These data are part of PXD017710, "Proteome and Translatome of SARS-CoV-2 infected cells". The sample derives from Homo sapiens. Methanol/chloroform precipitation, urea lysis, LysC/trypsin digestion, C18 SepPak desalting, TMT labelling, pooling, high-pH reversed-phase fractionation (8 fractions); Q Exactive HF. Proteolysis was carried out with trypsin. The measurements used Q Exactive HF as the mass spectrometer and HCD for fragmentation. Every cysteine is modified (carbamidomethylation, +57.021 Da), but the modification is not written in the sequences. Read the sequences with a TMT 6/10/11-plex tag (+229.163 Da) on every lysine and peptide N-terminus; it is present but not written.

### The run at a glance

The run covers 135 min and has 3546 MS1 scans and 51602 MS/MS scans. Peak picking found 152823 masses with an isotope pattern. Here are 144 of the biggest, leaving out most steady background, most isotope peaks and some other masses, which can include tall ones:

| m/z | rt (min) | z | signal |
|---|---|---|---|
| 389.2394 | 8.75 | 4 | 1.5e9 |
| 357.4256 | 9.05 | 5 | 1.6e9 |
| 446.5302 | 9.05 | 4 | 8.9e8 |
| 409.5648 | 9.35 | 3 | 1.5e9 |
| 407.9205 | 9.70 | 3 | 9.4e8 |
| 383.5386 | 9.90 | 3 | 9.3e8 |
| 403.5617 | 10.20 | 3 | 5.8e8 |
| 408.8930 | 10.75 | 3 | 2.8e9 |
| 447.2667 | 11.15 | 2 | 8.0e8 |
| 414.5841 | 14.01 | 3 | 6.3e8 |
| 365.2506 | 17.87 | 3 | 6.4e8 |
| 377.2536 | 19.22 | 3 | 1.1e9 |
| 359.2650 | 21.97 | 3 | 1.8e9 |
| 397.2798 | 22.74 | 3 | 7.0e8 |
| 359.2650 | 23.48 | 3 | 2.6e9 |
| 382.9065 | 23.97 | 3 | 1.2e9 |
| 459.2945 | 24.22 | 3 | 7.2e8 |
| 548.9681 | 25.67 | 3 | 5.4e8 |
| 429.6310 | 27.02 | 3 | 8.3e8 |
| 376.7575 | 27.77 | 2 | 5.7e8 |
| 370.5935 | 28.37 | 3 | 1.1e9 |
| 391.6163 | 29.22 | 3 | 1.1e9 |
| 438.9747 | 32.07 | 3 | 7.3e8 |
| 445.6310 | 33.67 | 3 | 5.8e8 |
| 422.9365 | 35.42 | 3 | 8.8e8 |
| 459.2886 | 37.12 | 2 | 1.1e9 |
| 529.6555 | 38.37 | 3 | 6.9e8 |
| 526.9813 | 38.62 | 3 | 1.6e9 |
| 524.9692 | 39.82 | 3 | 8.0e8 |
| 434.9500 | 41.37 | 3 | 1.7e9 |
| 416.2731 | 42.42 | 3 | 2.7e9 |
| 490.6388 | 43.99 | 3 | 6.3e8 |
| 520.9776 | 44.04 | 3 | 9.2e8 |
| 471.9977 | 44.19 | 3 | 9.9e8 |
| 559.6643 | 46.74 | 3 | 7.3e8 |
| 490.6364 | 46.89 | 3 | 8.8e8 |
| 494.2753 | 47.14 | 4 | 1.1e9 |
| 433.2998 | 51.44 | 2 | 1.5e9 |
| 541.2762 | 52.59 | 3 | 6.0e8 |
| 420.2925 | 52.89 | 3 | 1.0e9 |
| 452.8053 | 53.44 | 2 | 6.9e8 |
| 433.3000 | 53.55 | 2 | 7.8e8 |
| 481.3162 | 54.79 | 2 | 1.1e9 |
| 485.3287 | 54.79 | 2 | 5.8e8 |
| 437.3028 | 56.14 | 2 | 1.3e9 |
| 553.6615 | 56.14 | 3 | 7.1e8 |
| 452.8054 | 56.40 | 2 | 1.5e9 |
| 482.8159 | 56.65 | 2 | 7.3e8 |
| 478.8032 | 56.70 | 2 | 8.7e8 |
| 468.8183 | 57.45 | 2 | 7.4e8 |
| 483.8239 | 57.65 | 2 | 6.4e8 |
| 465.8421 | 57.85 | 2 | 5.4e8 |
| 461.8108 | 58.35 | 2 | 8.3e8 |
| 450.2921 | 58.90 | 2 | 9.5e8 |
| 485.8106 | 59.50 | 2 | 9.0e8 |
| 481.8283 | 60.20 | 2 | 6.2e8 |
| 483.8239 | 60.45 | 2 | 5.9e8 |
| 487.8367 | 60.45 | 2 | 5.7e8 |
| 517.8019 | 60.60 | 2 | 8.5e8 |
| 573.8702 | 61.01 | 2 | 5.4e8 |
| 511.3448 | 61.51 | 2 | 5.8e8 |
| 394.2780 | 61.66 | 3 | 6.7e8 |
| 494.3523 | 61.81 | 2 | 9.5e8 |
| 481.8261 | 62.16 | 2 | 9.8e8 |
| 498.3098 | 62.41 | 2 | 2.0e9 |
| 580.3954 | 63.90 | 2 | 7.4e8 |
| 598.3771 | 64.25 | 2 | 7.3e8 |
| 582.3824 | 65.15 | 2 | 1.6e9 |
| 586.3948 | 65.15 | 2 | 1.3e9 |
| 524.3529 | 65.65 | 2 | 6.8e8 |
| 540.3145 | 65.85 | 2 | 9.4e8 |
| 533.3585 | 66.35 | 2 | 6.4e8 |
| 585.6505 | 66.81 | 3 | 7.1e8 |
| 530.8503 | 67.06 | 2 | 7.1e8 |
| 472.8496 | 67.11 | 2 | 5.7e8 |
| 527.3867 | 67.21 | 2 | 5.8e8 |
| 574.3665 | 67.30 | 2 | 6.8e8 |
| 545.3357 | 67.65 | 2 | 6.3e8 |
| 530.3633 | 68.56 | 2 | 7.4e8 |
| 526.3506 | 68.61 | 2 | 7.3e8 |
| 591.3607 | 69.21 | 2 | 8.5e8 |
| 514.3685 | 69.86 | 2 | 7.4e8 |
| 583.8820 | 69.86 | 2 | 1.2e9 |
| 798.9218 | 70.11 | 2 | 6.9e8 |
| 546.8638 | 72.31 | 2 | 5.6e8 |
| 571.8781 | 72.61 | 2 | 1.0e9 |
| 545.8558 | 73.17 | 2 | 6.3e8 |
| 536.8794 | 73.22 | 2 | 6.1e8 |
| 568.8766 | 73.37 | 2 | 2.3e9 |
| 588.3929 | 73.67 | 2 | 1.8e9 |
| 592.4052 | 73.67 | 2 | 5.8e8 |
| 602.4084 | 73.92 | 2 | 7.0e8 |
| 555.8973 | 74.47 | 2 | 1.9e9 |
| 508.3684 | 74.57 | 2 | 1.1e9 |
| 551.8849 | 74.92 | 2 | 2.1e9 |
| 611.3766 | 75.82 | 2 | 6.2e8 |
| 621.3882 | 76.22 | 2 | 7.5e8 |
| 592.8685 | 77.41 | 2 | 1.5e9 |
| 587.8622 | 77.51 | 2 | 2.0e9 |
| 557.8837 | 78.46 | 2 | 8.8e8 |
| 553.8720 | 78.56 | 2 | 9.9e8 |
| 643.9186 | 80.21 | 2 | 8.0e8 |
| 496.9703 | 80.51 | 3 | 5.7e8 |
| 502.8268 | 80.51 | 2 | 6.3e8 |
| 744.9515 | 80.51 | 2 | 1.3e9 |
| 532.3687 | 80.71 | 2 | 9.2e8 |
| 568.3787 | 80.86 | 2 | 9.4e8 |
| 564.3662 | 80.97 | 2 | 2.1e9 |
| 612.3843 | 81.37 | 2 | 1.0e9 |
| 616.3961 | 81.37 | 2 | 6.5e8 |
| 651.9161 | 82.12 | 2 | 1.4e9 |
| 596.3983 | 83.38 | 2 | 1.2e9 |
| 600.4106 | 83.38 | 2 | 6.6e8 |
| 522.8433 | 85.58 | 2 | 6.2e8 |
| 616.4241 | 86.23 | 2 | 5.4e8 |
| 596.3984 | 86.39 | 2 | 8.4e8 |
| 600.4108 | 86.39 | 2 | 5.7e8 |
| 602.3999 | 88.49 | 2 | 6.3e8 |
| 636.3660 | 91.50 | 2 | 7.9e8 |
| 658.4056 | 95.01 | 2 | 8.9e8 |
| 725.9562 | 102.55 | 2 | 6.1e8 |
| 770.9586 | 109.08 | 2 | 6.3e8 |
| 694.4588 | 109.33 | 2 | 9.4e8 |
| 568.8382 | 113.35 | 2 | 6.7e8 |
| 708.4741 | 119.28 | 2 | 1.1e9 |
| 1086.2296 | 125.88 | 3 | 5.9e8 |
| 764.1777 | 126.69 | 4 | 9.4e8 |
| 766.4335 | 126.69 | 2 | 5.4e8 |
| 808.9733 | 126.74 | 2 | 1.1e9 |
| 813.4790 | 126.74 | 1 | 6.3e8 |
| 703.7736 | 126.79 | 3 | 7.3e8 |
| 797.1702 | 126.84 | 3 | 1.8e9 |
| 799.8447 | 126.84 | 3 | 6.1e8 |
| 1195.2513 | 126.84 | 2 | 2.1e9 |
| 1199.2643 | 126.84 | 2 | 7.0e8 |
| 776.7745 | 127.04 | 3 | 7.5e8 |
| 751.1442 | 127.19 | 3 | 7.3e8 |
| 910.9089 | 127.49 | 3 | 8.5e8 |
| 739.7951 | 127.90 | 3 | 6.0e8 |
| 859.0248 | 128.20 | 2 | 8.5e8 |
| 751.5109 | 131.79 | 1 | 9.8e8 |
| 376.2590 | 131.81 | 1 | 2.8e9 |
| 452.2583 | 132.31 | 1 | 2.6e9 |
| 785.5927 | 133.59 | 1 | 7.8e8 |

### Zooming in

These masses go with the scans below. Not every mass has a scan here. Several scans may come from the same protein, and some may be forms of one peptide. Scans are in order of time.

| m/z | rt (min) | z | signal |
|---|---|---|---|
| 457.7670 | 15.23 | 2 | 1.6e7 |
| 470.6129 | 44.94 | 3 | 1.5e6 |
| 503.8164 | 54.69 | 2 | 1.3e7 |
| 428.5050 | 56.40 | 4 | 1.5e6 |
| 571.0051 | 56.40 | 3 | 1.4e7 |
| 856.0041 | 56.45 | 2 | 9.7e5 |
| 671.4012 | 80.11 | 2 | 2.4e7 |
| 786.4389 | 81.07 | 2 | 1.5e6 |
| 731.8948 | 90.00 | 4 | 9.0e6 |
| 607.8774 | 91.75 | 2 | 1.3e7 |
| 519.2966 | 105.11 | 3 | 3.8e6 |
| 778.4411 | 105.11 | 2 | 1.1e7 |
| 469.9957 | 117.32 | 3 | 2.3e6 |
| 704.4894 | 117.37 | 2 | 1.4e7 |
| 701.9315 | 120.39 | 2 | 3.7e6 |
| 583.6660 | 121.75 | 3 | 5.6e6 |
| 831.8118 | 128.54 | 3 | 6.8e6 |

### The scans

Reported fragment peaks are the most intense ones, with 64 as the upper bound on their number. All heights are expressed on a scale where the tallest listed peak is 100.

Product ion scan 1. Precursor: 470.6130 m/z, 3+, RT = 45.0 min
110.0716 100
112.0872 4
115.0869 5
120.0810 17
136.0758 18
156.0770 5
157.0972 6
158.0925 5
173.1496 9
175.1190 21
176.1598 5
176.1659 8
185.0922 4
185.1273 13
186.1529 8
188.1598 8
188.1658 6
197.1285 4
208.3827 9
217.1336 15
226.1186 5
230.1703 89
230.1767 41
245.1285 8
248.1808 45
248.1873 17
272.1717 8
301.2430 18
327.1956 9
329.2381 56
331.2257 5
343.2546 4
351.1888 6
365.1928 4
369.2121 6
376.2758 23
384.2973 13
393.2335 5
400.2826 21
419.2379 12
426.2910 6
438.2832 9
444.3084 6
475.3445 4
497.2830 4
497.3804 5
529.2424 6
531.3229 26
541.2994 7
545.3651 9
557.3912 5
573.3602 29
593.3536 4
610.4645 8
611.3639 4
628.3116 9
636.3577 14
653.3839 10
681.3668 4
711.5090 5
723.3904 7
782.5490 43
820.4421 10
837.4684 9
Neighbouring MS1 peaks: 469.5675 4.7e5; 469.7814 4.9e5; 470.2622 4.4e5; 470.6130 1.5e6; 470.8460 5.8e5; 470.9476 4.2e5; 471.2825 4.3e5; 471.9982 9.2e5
Fragment matches: y1 +R 175.12; y2 +P 272.17; y5 +PQR 653.38; y5 2+ 327.20; y7 +PS 837.47; y7 2+ 419.24; y9 2+ +PF 541.30; b1 +V 329.24; b2 +P 426.29; b3 +F 573.36; y1-NH3 158.09; y5-NH3 636.36; y6-NH3 723.39; y7-NH3 820.44; a1 301.24; a3 545.37; immonium R-NH3 112.09; immonium F 120.08; cleaved tag 230.17
Putative peptide: VPFPSPQRPR
Posterior probability: 99%
From: C-myc promoter-binding protein (DENND4A, Q7Z401) (or a close relative)

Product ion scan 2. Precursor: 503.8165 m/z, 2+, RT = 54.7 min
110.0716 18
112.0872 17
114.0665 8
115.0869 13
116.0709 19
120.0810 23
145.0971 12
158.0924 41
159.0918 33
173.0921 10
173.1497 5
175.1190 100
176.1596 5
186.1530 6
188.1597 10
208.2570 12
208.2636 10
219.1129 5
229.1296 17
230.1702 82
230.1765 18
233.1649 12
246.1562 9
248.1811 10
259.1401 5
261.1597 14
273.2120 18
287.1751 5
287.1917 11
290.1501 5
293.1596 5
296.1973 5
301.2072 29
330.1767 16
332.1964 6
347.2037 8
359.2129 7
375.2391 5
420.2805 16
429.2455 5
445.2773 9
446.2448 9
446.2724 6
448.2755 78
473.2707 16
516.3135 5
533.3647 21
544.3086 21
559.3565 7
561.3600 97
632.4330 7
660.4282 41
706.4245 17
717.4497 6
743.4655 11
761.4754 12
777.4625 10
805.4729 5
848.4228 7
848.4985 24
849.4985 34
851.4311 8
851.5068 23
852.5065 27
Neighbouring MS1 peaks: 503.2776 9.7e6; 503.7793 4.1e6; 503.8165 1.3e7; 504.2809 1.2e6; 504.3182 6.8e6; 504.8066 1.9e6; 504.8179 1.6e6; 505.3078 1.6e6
Fragment matches: y1 +R 175.12; y2 +A 246.16; y3 +T 347.20; y4 +V 446.27; y5 +L 559.36; y6 +F 706.42; b1 +A 301.21; b2 +F 448.28; b3 +L 561.36; b4 +V 660.43; b5 +T 761.48; y1-NH3 158.09; y2-NH3 229.13; y3-NH3 330.18; y4-NH3 429.25; b5-H2O 743.47; a1 273.21; a2 420.28; a3 533.36; a4 632.43; TA-CO internal 145.10; TA internal 173.09; FL-CO internal 233.16; FL internal 261.16; immonium R-NH3 112.09; immonium F 120.08; cleaved tag 230.17
Putative peptide: AFLVTAR
Posterior probability: 99%
From: F-actin-uncapping protein LRRC16A (CARMIL1, Q5VZK9)

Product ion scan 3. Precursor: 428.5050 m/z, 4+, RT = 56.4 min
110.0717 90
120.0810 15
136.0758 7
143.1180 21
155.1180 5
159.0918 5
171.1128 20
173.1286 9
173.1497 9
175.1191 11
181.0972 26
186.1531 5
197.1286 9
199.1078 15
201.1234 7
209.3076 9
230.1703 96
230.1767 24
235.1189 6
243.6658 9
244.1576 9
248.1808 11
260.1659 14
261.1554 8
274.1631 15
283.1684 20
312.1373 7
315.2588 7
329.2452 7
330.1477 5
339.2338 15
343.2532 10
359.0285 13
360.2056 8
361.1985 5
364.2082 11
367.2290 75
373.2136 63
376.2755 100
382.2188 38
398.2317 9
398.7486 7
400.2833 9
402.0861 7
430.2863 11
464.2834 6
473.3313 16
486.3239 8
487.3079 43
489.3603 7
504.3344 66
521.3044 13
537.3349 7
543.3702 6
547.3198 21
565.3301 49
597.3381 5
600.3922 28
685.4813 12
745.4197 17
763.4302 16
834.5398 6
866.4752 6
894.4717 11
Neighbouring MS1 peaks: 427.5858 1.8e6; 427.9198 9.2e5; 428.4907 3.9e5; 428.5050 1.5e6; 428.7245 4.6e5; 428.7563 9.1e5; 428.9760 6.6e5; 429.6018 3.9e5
Fragment matches: y1 +K 376.28; y2 +Q 504.33; b1 +H 367.23; b2 +P 464.28; b3 +T 565.33; b3 2+ 283.17; b5 +PT 763.43; b5 2+ 382.22; b6 +M 894.47; y2-H2O 486.32; y2-NH3 487.31; y2-NH3 2+ 244.16; y3-NH3 600.39; b3-H2O 547.32; b3-H2O 2+ 274.16; b5-H2O 745.42; b5-H2O 2+ 373.21; a1 339.23; a3 537.33; a6 866.48; PT-CO internal 171.11; LS-CO internal 173.13; PT-H2O internal 181.10; PT internal 199.11; LS internal 201.12; PTM-H2O internal 312.14; PTM internal 330.15; immonium H 110.07; cleaved tag 230.17
Putative peptide: HPTPTMLSIQK
Posterior probability: 99%
From: Transcription elongation regulator 1 (TCERG1, O14776)

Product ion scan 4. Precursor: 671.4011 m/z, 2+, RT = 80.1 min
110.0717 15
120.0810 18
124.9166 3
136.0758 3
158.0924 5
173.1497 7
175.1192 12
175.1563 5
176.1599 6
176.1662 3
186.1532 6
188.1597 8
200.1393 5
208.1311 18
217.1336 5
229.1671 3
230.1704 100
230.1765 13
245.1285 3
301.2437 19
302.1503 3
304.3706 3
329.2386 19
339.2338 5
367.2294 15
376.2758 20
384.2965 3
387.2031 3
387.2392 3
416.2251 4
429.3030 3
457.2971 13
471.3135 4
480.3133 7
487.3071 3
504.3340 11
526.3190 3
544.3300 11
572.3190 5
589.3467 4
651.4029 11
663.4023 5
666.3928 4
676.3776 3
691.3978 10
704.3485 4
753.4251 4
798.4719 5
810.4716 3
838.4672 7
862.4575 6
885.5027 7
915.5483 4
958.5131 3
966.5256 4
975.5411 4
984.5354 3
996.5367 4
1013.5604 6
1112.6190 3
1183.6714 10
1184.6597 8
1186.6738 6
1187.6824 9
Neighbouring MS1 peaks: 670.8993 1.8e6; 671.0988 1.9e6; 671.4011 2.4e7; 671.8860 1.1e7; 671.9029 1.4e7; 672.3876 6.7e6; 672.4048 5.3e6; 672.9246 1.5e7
Fragment matches: y1 +K 376.28; y2 +Q 504.33; y3 +F 651.40; y4 +F 798.47; y5 +S 885.50; y6 +Q 1013.56; b1 +V 329.24; b2 +Q 457.30; b3 +S 544.33; b4 +F 691.40; b5 +F 838.47; b6 +Q 966.53; y2-NH3 487.31; y6-NH3 996.54; b3-H2O 526.32; a1 301.24; a2 429.30; a4 663.40; a5 810.47; immonium F 120.08; cleaved tag 230.17
Putative peptide: VQSFFQK
Posterior probability: 99%
From: Phosphatidylinositol 4-phosphate 3-kinase C2 domain-containing subunit alpha (PIK3C2A, O00443)

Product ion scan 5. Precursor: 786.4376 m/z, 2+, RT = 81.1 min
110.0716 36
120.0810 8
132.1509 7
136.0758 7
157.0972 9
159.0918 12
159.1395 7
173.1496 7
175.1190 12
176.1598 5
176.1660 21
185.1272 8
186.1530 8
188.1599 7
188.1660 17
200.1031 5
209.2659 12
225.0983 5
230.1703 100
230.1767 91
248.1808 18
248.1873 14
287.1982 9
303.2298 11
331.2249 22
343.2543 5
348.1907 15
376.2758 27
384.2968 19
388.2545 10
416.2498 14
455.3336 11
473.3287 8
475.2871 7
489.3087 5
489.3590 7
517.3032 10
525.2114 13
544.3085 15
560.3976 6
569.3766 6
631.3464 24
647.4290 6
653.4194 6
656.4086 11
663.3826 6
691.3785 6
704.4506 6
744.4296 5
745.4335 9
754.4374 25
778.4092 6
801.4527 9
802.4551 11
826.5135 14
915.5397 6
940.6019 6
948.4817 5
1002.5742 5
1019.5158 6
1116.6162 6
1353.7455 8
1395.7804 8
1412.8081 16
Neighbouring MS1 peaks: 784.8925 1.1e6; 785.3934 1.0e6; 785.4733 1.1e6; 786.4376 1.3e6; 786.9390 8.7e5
Fragment matches: y1 +K 376.28; y2 +I 489.36; y3 +A 560.40; y4 +S 647.43; b1 +W 416.25; b2 +Q 544.31; b3 +F 691.38; b4 +S 778.41; b6-CH4SO 948.48; b7-CH4SO 1019.52; a1 388.25; a3 663.38; p-CH4SO 2+ 754.44; immonium F 120.08; immonium W 159.09; cleaved tag 230.17
Putative peptide: WQFSM(ox)SAIK
Posterior probability: 90%
From: Transcription elongation regulator 1 (TCERG1, O14776)

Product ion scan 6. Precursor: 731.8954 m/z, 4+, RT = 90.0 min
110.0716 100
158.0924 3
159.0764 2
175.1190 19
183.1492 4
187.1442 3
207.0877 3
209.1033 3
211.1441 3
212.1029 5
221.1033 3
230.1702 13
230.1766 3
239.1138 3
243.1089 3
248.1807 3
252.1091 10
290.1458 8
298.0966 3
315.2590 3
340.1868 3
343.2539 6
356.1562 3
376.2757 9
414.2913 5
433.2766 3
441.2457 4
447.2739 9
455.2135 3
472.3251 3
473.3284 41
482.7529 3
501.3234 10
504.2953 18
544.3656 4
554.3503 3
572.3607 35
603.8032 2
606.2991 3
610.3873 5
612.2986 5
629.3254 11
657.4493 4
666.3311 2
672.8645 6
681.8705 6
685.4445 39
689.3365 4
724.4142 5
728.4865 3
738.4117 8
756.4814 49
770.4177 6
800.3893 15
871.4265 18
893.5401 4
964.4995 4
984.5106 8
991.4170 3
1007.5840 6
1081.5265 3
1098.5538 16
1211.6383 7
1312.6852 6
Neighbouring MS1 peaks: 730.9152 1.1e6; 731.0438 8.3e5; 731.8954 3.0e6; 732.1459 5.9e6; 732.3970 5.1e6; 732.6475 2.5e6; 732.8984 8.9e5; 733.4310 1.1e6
Fragment matches: y1 +R 175.12; y2 +D 290.15; y5 +PLE 629.33; y7 +GN 800.39; y8 +A 871.43; y9 +L 984.51; y10 +N 1098.55; y11 +I 1211.64; y12 +T 1312.69; b1 +L 343.25; b2 +A 414.29; b3 +S 501.32; b4 +A 572.36; b5 +L 685.44; b6 +A 756.48; b7 +H 893.54; b7 2+ 447.27; b8 +N 1007.58; b8 2+ 504.30; b12 2+ 681.87; b13 2+ +L 738.41; y1-NH3 158.09; y5-NH3 612.30; y10-NH3 1081.53; b4-H2O 554.35; b12-H2O 2+ 672.86; a1 315.26; a3 473.33; a4 544.37; a5 657.45; a6 728.49; AS internal 159.08; PL-CO internal 183.15; AH internal 209.10; PL internal 211.14; NP internal 212.10; HT-H2O internal 221.10; HT internal 239.11; AGN internal 243.11; HN internal 252.11; PLE internal 340.19; PNSG internal 356.16; PLED internal 455.21; PNSGLH internal 606.30; immonium H 110.07; cleaved tag 230.17
Putative peptide: LASALAHNPNSGLHTINLAGNPLEDR
Posterior probability: 99%
From: F-actin-uncapping protein LRRC16A (CARMIL1, Q5VZK9)

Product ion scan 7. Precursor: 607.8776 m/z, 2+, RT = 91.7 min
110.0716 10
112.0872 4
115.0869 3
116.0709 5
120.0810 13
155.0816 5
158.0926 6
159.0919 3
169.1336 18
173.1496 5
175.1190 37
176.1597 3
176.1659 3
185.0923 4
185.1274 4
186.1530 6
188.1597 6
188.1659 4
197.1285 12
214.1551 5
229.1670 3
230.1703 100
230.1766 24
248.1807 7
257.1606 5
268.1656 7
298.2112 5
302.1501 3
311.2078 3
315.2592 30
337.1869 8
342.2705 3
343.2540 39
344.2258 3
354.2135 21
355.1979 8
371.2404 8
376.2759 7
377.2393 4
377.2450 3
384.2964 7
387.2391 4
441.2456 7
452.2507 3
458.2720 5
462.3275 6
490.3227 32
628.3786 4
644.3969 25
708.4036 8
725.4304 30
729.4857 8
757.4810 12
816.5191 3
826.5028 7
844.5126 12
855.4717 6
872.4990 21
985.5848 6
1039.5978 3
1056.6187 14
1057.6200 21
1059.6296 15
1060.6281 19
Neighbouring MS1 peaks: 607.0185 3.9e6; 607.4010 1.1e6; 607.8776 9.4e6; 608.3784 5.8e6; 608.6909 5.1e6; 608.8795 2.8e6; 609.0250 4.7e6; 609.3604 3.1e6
Fragment matches: y1 +R 175.12; y3 +PV 371.24; y4 +S 458.27; y6 +GL 628.38; y7 +P 725.43; y8 +F 872.50; b1 +I 343.25; b2 +F 490.32; b4 +PG 644.40; b5 +L 757.48; b6 +S 844.51; y1-NH3 158.09; y2-NH3 257.16; y3-NH3 354.21; y4-NH3 441.25; y7-NH3 708.40; y8-NH3 855.47; b6-H2O 826.50; a1 315.26; a2 462.33; a5 729.49; a6 816.52; PG internal 155.08; PV-CO internal 169.13; SP internal 185.09; PV internal 197.13; PGL internal 268.17; FPG internal 302.15; PGLS internal 355.20; PGLSP internal 452.25; immonium R-NH3 112.09; immonium F 120.08; cleaved tag 230.17
Putative peptide: IFPGLSPVR
Posterior probability: 99%
From: F-actin-uncapping protein LRRC16A (CARMIL1, Q5VZK9)

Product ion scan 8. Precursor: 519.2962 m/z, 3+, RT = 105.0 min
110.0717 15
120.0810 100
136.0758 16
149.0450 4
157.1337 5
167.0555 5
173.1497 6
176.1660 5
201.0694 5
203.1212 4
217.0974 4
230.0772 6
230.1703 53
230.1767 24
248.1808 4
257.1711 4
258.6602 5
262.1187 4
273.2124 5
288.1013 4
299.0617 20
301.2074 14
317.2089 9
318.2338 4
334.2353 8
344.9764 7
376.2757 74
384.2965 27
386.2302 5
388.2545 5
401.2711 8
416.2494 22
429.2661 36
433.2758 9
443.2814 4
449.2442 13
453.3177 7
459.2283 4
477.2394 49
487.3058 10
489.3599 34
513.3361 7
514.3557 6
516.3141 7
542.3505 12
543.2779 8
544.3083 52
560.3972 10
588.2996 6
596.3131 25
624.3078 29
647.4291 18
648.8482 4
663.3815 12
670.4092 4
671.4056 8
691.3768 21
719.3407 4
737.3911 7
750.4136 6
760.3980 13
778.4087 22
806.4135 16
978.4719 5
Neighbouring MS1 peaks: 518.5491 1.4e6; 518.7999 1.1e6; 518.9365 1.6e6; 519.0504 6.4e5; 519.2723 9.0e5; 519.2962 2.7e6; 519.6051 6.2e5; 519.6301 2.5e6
Relative to scan 5, the neutral mass is about 15.99 Da lighter. The peaks in common include that scan's b1, b2, b3, b4, y1, y2, y3 and y4.
Fragment matches: y1 +K 376.28; y2 +I 489.36; y3 +A 560.40; y4 +S 647.43; b1 +W 416.25; b2 +Q 544.31; b3 +F 691.38; b4 +S 778.41; b4-H2O 760.40; b6-H2O 978.47; a1 388.25; a2 516.31; a3 663.38; a4 750.41; immonium F 120.08; cleaved tag 230.17
Putative peptide: WQFSMSAIK
Posterior probability: 99%
From: Transcription elongation regulator 1 (TCERG1, O14776)

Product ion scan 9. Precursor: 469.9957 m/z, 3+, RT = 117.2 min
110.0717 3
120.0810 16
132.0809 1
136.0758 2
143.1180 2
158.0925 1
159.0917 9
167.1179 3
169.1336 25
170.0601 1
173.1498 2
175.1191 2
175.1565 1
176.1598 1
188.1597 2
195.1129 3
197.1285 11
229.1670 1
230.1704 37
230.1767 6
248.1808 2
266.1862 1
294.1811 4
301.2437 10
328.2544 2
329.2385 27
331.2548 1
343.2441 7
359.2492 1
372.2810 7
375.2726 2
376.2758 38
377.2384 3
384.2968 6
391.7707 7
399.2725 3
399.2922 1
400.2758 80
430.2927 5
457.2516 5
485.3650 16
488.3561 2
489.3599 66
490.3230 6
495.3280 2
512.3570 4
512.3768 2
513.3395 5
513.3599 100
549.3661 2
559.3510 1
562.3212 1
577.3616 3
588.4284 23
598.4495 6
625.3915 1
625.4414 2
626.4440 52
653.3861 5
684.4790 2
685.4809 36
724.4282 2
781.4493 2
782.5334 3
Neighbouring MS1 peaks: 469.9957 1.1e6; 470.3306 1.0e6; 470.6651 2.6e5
Fragment matches: y1 +K 376.28; y2 +L 489.36; y3 +V 588.43; y4 +P 685.48; y4 2+ 343.24; y5 +P 782.53; y5 2+ 391.77; b1 +V 329.24; b2 +A 400.28; b3 +L 513.36; b4 +L 626.44; y1-NH3 359.25; a1 301.24; a2 372.28; a3 485.37; a4 598.45; PP-CO internal 167.12; PV-CO internal 169.13; PP internal 195.11; PV internal 197.13; PPV internal 294.18; cleaved tag 230.17
Putative peptide: VALLPPVLK
Posterior probability: 99%
From: F-actin-uncapping protein LRRC16A (CARMIL1, Q5VZK9)

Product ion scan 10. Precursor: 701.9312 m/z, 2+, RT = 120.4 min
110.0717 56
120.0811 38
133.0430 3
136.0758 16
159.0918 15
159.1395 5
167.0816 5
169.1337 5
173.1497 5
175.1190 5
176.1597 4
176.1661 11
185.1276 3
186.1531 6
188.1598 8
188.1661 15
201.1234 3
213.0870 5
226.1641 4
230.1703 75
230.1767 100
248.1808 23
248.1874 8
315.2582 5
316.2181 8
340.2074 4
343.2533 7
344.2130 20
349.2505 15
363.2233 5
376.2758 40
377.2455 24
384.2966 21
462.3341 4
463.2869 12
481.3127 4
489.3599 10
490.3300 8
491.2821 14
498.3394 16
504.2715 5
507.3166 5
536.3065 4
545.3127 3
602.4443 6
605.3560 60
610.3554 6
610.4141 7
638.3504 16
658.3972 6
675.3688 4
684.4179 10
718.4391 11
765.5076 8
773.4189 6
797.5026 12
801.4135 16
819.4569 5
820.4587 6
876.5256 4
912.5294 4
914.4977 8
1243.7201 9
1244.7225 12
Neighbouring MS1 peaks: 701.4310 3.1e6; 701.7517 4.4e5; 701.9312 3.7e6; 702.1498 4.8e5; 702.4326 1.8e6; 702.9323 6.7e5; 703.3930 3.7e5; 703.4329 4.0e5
Fragment matches: y1 +K 376.28; y2 +I 489.36; y3 +L 602.44; y4 +Y 765.51; b1 +N 344.21; b2 +F 491.28; b3 +F 638.35; b4 +Y 801.41; b5 +L 914.50; a1 316.22; a2 463.29; a3 610.36; a4 773.42; immonium F 120.08; immonium Y 136.08; cleaved tag 230.17
Putative peptide: NFFYLIK
Posterior probability: 99%
From: Phosphatidylinositol 4-phosphate 3-kinase C2 domain-containing subunit alpha (PIK3C2A, O00443)

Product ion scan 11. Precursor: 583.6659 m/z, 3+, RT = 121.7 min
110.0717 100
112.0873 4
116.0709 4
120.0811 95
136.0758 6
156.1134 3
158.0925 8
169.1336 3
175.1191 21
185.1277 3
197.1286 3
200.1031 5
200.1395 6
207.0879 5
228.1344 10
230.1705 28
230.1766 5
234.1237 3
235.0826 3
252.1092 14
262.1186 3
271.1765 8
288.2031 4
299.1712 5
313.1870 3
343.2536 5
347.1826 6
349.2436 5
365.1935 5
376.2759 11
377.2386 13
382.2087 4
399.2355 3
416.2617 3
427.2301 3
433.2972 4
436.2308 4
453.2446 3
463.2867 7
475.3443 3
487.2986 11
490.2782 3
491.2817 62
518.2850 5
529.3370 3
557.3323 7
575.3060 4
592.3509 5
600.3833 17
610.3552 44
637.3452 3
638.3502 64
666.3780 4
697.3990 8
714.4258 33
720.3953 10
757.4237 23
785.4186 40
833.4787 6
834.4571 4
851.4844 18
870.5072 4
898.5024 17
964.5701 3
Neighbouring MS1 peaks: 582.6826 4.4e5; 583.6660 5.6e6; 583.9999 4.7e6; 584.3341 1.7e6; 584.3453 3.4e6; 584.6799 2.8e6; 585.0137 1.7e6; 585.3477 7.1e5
Fragment matches: y1 +R 175.12; y2 +L 288.20; y3 +Q 416.26; y4 +A 487.30; y5 +L 600.38; y6 +N 714.43; y7 +H 851.48; y8 +I 964.57; b1 +F 377.24; b2 +N 491.28; b3 +F 638.35; b4 +F 785.42; b5 +I 898.50; b6 2+ +H 518.29; b7 2+ +N 575.31; y1-NH3 158.09; y2-NH3 271.18; y3-NH3 399.24; y6-NH3 697.40; y7-NH3 834.46; a1 349.24; a2 463.29; a3 610.36; a4 757.42; a5 870.51; LA internal 185.13; AQ internal 200.10; NL-CO internal 200.14; NL internal 228.13; NF-CO internal 234.12; HN internal 252.11; NF internal 262.12; NLA internal 299.17; LAQ internal 313.19; IHN internal 365.19; NLAQ internal 427.23; HNLA internal 436.23; immonium H 110.07; immonium R-NH3 112.09; immonium F 120.08; cleaved tag 230.17
Putative peptide: FNFFIHNLAQLR
Posterior probability: 99%
From: Phosphatidylinositol 4-phosphate 3-kinase C2 domain-containing subunit alpha (PIK3C2A, O00443)

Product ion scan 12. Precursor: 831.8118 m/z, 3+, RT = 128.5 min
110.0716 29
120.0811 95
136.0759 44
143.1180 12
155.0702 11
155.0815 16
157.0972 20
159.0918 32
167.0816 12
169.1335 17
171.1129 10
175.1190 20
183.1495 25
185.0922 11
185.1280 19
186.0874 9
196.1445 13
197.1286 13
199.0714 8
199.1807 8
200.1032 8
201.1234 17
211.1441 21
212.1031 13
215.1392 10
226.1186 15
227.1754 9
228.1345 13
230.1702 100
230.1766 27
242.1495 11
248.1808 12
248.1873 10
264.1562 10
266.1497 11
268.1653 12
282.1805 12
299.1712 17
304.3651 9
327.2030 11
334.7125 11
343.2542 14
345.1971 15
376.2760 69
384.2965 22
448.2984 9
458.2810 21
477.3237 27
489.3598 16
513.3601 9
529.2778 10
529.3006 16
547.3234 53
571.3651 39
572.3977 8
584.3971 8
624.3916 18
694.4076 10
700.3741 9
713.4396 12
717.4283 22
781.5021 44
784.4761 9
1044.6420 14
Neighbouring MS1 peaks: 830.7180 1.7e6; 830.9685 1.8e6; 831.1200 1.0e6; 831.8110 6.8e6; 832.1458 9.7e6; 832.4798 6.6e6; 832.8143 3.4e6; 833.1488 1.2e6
Fragment matches: y1 +K 376.28; y2 +T 477.32; y3 +F 624.39; b1 +D 345.20; b2 +L 458.28; b3 +I 571.37; b5 +PI 781.50; immonium F 120.08; immonium Y 136.08; immonium W 159.09; cleaved tag 230.17
Putative peptide: DLIPIIAALEYNQWFTK
Posterior probability: 90%
From: F-actin-uncapping protein LRRC16A (CARMIL1, Q5VZK9)

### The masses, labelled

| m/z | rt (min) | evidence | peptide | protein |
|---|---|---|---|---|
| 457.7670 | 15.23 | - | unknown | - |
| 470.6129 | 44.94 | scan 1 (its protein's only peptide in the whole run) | VPFPSPQRPR | DENND4A (or a close relative) (rests on one peptide) |
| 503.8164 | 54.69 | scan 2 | AFLVTAR | CARMIL1 |
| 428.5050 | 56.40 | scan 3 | HPTPTMLSIQK | TCERG1 |
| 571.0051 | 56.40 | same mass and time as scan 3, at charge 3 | HPTPTMLSIQK | TCERG1 |
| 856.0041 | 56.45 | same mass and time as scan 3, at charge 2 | HPTPTMLSIQK | TCERG1 |
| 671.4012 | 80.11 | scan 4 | VQSFFQK | PIK3C2A |
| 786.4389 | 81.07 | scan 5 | WQFSM(ox)SAIK | TCERG1 |
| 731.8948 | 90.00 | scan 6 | LASALAHNPNSGLHTINLAGNPLEDR | CARMIL1 |
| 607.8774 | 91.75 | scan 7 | IFPGLSPVR | CARMIL1 |
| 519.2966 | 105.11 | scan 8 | WQFSMSAIK | TCERG1 |
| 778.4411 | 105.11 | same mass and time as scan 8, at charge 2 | WQFSMSAIK | TCERG1 |
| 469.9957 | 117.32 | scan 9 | VALLPPVLK | CARMIL1 |
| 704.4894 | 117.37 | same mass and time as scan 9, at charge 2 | VALLPPVLK | CARMIL1 |
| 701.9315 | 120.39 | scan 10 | NFFYLIK | PIK3C2A |
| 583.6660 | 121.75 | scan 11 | FNFFIHNLAQLR | PIK3C2A |
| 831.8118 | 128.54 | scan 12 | DLIPIIAALEYNQWFTK | CARMIL1 |

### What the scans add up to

- Scans 2, 6, 7, 9 and 12: 5 peptides of F-actin-uncapping protein LRRC16A (CARMIL1, Q5VZK9). These scans cover residues 53-59, 117-125, 206-222, 266-291 and 1294-1302 of its 1371 residues.
- Scans 3, 5 and 8: 2 peptides of Transcription elongation regulator 1 (TCERG1, O14776). These scans cover residues 589-608 of its 1098 residues.
- Scans 4, 10 and 11: 3 peptides of Phosphatidylinositol 4-phosphate 3-kinase C2 domain-containing subunit alpha (PIK3C2A, O00443). These scans cover residues 734-740, 1082-1088 and 1386-1397 of its 1686 residues.